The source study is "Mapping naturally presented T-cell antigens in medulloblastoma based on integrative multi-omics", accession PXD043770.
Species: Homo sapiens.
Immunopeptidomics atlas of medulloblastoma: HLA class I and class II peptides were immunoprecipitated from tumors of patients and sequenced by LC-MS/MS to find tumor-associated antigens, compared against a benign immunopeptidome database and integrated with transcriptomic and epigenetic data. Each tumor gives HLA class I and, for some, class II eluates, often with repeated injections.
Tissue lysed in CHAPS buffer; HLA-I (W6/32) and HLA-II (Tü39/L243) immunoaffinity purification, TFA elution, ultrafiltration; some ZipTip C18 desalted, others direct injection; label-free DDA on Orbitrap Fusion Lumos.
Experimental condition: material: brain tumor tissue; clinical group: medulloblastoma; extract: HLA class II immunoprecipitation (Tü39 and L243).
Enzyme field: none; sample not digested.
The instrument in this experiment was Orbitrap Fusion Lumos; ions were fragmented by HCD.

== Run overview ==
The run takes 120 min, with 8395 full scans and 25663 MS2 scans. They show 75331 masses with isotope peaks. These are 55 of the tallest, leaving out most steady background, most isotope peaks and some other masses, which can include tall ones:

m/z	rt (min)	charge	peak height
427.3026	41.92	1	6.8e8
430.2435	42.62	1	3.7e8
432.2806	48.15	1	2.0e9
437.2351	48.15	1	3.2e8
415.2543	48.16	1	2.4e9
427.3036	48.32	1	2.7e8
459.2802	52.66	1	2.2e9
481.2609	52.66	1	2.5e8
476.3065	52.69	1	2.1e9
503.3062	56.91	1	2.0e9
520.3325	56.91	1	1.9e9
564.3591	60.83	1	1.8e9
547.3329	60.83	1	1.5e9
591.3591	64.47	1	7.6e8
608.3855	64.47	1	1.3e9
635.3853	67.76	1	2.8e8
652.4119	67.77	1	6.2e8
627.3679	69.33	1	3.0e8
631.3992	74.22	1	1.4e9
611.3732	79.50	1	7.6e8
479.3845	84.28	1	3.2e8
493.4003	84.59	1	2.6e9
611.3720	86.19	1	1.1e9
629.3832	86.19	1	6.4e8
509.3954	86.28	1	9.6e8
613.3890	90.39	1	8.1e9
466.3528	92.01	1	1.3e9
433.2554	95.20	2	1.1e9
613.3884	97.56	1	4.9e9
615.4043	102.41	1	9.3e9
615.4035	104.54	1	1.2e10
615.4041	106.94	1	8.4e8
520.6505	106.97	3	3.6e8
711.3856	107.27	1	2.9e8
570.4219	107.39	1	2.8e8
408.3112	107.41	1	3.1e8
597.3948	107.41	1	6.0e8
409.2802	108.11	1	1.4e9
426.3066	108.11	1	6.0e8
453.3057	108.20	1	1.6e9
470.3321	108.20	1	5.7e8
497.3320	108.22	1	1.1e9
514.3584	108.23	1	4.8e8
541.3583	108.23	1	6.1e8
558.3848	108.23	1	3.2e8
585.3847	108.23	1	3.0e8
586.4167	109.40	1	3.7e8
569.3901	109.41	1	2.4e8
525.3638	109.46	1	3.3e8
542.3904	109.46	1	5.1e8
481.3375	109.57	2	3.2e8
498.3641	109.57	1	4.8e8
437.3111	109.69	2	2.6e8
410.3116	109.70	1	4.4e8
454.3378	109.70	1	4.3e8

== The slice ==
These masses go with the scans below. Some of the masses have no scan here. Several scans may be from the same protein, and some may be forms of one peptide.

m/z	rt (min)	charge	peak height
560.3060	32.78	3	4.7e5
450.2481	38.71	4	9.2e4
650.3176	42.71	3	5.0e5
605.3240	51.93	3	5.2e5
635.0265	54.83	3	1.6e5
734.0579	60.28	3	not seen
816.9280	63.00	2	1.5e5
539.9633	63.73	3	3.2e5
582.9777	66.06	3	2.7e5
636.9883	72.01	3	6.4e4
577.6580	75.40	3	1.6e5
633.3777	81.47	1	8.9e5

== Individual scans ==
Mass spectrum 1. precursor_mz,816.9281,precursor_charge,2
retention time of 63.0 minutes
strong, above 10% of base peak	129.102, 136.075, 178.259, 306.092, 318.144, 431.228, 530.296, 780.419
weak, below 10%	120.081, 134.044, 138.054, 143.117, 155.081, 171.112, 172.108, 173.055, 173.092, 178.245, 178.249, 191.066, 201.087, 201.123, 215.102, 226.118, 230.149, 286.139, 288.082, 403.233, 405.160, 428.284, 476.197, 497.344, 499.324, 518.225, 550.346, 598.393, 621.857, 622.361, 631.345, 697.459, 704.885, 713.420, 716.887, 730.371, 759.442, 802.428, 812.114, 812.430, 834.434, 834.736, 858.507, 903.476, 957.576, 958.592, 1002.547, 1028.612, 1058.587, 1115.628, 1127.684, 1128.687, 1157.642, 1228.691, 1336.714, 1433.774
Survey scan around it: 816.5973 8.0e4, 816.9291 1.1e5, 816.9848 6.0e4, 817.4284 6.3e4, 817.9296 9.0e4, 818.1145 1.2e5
Assignments:
  134.04 y1
  136.08 Imm-Y
  173.06 y2-H2O
  173.09 a2
  191.07 y2
  201.09 b2
  286.14 internal AVD
  288.08 y3-H2O
  306.09 y3
  318.14 internal PGY
  405.16 y4
  428.28 internal VTKV
  431.23 internal PGYL
  476.20 y5
  518.23 b5
  530.30 internal PGYLV
  631.35 internal PGYLVT
  716.89 y14 2+
  730.37 b7
  802.43 y8
  903.48 y9
  1002.55 y10
  1058.59 b10
  1115.63 y11
  1228.69 b12
ID: AEPGYLVTKVVAVDGD, secure, 99%

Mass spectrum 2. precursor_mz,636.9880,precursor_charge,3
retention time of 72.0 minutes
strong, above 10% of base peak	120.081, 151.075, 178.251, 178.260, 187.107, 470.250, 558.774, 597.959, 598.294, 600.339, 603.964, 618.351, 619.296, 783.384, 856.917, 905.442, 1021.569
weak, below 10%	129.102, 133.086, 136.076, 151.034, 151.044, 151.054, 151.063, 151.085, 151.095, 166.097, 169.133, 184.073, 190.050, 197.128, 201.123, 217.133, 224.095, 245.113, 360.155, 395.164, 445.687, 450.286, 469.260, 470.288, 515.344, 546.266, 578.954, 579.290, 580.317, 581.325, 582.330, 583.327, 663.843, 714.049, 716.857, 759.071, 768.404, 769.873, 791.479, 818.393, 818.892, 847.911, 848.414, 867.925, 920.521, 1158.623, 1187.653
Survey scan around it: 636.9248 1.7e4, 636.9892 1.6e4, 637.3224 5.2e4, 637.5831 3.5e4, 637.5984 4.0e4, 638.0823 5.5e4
Assignments:
  120.08 Imm-F
  136.08 Imm-Y
  169.13 a2
  197.13 b2
  360.16 internal PFD
  603.96 y15 3+
  716.86 y12-H2O 2+
  783.38 y13 2+
  791.48 y7
  847.91 y14-H2O 2+
  848.41 y14-NH3 2+
  856.92 y14 2+
  867.93 b14 2+
  905.44 y15 2+
  920.52 y8
  1021.57 y9
  1158.62 y10
ID: VPFDYEHTESFRLLVG, secure, 99%

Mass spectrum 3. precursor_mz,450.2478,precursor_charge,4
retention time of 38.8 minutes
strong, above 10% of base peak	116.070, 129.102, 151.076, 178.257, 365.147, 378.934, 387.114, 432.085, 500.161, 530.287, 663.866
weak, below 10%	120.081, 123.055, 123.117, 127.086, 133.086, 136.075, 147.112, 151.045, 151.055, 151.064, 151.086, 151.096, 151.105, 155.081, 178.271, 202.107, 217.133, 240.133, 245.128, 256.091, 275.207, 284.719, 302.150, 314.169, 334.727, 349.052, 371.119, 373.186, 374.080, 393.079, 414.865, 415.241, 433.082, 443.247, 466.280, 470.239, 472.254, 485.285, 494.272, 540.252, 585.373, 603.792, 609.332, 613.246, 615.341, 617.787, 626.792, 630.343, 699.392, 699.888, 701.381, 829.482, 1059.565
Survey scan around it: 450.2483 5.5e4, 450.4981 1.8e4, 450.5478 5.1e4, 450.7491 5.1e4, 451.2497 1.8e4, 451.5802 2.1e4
Assignments:
  120.08 Imm-F
  129.10 a2
  147.11 y1
  275.21 y2
  302.15 internal GPF
  373.19 internal GPFA
  415.24 y7 2+
  470.24 internal PFAPG
  472.25 b5
  530.29 y9 2+
  615.34 y11 2+
  630.34 y5
  663.87 y12 2+
  701.38 y6
  829.48 y7
  1059.57 y9
ID: VGPFAPGITEKAPEEKK, secure, 99%

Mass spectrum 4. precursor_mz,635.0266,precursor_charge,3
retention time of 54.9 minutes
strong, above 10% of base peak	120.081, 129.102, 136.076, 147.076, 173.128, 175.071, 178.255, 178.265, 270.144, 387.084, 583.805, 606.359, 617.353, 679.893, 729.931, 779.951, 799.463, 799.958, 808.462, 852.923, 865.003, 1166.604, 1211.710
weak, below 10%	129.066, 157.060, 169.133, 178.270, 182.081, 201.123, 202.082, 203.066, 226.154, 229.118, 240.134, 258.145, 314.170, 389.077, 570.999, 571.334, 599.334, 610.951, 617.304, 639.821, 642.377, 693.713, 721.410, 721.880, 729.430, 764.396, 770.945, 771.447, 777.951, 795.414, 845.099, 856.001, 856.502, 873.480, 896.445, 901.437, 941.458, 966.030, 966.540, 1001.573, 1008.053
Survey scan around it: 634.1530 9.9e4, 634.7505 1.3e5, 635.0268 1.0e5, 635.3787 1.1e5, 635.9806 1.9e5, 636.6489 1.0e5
Assignments:
  120.08 Imm-F
  147.08 a2
  157.06 b2-H2O
  173.13 internal SL-CO
  175.07 b2
  201.12 internal SL
  229.12 internal DL
  240.13 internal SLG-H2O
  258.15 internal SLG
  270.14 b3-H2O
  571.33 b11-NH3 2+
  606.36 y11 2+
  679.89 y12 2+
  729.43 y13 2+
  729.93 y13 2+ M+1
  770.95 y14-H2O 2+
  771.45 y14-H2O 2+ M+1
  779.95 y14 2+
  799.46 y15-H2O 2+
  799.96 y15-H2O 2+ M+1
  808.46 y15 2+
  856.00 y16-H2O 2+
  856.50 y16-H2O 2+ M+1
  865.00 y16 2+
  873.48 y8
  1001.57 y9
  1211.71 y11
ID: SSLGTVFPLKKARDLDVG, probable, 90%

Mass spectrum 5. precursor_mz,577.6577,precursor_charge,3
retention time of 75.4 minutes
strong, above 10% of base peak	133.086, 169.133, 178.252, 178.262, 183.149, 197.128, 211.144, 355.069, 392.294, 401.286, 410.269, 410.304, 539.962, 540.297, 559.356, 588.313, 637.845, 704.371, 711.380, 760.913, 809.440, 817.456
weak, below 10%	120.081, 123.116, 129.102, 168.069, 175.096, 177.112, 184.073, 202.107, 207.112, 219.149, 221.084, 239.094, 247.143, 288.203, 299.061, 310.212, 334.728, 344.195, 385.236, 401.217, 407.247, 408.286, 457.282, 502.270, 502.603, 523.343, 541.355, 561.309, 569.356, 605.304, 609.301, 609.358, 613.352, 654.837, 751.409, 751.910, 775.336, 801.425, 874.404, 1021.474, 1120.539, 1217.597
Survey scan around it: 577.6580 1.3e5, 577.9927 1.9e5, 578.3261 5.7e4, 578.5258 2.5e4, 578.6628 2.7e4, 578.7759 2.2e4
Assignments:
  120.08 Imm-F
  183.15 a2
  211.14 b2
  288.20 y2
  310.21 b3
  344.20 internal PVF
  401.29 y3
  457.28 b4
  539.96 y14 3+
  540.30 y14 3+ M+1
  588.31 y10 2+
  637.85 y11 2+
  711.38 y12 2+
  751.91 y13-H2O 2+
  760.91 y13 2+
  809.44 y14 2+
  817.46 y7
ID: LPVFVSRDPGFDLRL, secure, 99%

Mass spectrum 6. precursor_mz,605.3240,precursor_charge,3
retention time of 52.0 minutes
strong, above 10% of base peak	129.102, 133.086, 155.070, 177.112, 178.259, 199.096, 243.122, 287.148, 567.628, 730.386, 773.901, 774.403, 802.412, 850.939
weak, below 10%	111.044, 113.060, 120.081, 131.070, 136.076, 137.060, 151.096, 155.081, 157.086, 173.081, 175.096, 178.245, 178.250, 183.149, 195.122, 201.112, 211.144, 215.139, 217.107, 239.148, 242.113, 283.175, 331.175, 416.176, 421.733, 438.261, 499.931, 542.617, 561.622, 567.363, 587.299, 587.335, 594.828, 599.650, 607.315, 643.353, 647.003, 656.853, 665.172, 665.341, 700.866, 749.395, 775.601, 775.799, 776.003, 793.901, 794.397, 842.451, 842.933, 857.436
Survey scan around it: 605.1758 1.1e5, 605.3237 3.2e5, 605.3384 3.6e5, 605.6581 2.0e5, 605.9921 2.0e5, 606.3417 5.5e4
Assignments:
  120.08 Imm-F
  183.15 a2
  211.14 b2
  242.11 internal PGS
  416.18 y4
  567.63 y16 3+
  599.65 p-NH3 3+
  607.32 y11 2+
  656.85 y12 2+
  730.39 y13 2+
  773.90 y14 2+
  774.40 y14 2+ M+1
  793.90 y15-NH3 2+
  794.40 y15-NH3 2+ M+1
  802.41 y15 2+
  850.94 y16 2+
ID: LPGSFVVRVTARDPDQG, probable, 90%

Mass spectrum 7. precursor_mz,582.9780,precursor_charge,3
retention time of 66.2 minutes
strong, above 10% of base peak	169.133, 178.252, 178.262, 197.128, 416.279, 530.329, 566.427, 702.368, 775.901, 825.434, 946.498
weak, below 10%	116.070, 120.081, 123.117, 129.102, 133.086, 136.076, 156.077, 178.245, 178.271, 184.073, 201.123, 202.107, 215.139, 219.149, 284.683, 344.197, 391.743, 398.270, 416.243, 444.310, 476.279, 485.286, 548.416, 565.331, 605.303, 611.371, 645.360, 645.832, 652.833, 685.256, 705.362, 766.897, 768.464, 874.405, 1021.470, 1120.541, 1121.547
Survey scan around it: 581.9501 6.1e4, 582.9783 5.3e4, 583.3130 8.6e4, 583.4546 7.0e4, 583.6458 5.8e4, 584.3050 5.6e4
Assignments:
  120.08 Imm-F
  169.13 a2
  197.13 b2
  344.20 b3
  530.33 y4
  645.36 y5
  652.83 y11 2+
  702.37 y12 2+
  766.90 y13-H2O 2+
  775.90 y13 2+
  825.43 y14 2+
  946.50 y8
ID: PVFVSRDPGFDLRLE, secure, 99%

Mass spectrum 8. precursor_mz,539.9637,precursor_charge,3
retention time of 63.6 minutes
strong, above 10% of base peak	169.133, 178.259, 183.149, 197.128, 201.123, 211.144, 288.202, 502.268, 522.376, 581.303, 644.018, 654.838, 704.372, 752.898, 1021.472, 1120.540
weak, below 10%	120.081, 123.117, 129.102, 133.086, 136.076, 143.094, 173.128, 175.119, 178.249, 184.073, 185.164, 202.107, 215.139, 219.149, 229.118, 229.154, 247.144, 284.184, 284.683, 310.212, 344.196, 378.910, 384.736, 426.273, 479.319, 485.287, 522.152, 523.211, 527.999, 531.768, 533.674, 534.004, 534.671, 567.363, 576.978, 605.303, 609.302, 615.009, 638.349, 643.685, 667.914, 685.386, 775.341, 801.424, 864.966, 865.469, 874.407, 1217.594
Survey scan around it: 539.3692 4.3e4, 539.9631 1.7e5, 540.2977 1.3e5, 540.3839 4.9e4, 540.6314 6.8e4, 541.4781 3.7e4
Against scan 5, this peptide measures about 113.08 Da lighter. The peaks in common include scan 5's b2 and b3. Shifted by that mass, divided by the ion's charge: scan 5's y2 to 175.12 (y1 here), y3 to 288.20 (y2 here), y7 to 704.37 (y6 here), y10 2+ to 531.77 (y9 2+ here), y11 2+ to 581.30 (y10 2+ here).
Assignments:
  120.08 Imm-F
  169.13 internal PV-CO
  175.12 y1
  183.15 a2
  197.13 internal PV
  201.12 internal DL-CO
  211.14 b2
  219.15 internal VF-CO
  229.12 internal DL
  247.14 internal VF
  288.20 y2
  310.21 b3
  344.20 internal PVF
  502.27 y13 3+
  531.77 y9 2+
  581.30 y10 2+
  654.84 y11 2+
  704.37 y6
  752.90 y13 2+
ID: LPVFVSRDPGFDLR, secure, 99%

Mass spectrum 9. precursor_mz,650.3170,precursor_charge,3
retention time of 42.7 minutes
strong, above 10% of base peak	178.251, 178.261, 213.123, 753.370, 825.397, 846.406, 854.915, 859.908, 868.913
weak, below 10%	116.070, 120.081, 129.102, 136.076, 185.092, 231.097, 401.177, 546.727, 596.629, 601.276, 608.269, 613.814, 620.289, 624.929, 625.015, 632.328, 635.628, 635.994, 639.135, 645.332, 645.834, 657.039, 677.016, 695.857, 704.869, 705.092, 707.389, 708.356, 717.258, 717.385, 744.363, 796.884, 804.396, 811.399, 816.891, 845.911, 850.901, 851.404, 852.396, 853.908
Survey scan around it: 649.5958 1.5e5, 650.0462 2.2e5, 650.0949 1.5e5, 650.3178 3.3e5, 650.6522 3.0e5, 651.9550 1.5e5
Assignments:
  116.07 y1
  136.08 Imm-Y
  185.09 internal SP
  213.12 y2
  401.18 b3
  645.33 b11 2+
  645.83 b11 2+ M+1
  695.86 b12 2+
  744.36 b13-H2O 2+
  753.37 b13 2+
  796.88 b14 2+
  816.89 b15-NH3 2+
  825.40 b15 2+
  859.91 b16-H2O 2+
  868.91 b16 2+
ID: ERDAYNLRVTATDSGSPP, probable, 90%

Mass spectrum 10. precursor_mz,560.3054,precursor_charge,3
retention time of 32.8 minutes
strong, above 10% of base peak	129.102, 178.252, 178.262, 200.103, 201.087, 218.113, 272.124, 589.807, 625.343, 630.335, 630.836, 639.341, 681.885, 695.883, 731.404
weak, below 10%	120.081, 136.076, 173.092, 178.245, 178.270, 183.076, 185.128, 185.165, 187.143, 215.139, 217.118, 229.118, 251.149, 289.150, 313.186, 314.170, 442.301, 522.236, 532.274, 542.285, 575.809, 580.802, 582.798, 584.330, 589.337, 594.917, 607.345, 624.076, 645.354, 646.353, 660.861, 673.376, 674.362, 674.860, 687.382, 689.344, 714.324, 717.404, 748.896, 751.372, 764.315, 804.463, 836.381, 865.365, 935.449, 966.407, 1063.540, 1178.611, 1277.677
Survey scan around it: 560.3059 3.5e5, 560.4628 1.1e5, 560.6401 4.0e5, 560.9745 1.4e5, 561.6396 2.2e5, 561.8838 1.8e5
Assignments:
  185.13 internal IA
  187.14 a2
  200.10 y2-H2O
  201.09 y2-NH3
  215.14 b2
  218.11 y2
  229.12 internal EV
  272.12 y3-NH3
  289.15 y3
  313.19 internal IAQ
  442.30 b4
  580.80 b11-H2O 2+
  589.34 b5
  589.81 b11 2+
  639.34 b12 2+
  695.88 b13 2+
  731.40 b14 2+
  804.46 b7
  1178.61 b11
  1277.68 b12
ID: ITKVM(+15.99)SKSSAEVIAQA, secure, 99%

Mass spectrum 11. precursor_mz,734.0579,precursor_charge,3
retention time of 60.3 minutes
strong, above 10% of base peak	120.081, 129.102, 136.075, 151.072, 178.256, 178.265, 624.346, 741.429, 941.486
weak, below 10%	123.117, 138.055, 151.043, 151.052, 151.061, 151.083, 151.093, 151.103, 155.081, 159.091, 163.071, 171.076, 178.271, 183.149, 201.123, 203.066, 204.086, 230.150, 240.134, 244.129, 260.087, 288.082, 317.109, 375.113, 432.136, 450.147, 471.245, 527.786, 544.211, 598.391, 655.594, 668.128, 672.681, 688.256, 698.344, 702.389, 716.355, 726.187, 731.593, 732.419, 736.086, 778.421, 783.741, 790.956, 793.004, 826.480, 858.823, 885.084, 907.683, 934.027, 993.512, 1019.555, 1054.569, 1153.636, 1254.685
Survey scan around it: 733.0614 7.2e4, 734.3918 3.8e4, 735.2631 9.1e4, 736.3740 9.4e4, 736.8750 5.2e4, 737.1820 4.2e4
Assignments:
  136.08 Imm-Y
  163.07 y2
  260.09 y3-H2O
  288.08 internal DGD
  317.11 y4-H2O
  375.11 internal DGDS
  432.14 y5-H2O
  450.15 y5
  471.25 b9 2+
  527.79 b10 2+
  624.35 b6
  732.42 b14-H2O 2+
  741.43 b14 2+
  778.42 b8
  790.96 b15 2+
  826.48 b16 2+
  941.49 b9
  993.51 y20-H2O 2+
  1019.56 b20 2+
  1054.57 b10
  1153.64 b11
  1254.69 b12
ID: VPRAAEPGYLVTKVVAVDGDSG, secure, 99%

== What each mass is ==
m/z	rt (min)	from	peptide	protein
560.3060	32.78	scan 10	ITKVM(+15.99)SKSSAEVIAQA	DPYSL2
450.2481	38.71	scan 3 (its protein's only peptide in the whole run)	VGPFAPGITEKAPEEKK	PLIN3 (rests on one peptide)
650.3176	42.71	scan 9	ERDAYNLRVTATDSGSPP	DCHS1
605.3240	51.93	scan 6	LPGSFVVRVTARDPDQG	DCHS1
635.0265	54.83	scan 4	SSLGTVFPLKKARDLDVG	PCDHB15
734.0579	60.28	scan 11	VPRAAEPGYLVTKVVAVDGDSG	PCDHB15 (or a close relative)
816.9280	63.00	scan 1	AEPGYLVTKVVAVDGD	PCDHB15 (or a close relative)
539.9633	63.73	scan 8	LPVFVSRDPGFDLR	C11orf54
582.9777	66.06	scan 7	PVFVSRDPGFDLRLE	C11orf54
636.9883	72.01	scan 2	VPFDYEHTESFRLLVG	DCHS1
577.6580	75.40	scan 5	LPVFVSRDPGFDLRL	C11orf54
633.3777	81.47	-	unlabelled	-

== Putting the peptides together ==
- Scans 1, 4 and 11: 3 peptides of Protocadherin beta-15 (PCDHB15, Q9Y5E8). These scans cover residues 146-163 and 576-597 of its 787 residues. 2 of the peptides could also come from a close relative.
- Scans 2, 6 and 9: 3 peptides of Protocadherin-16 (DCHS1, Q96JQ0). These scans cover residues 434-451, 487-503 and 2771-2786 of its 3298 residues.
- Scans 5, 7 and 8: 3 peptides of Ester hydrolase C11orf54 (C11orf54, Q9H0W9). These scans cover residues 250-265 of its 315 residues.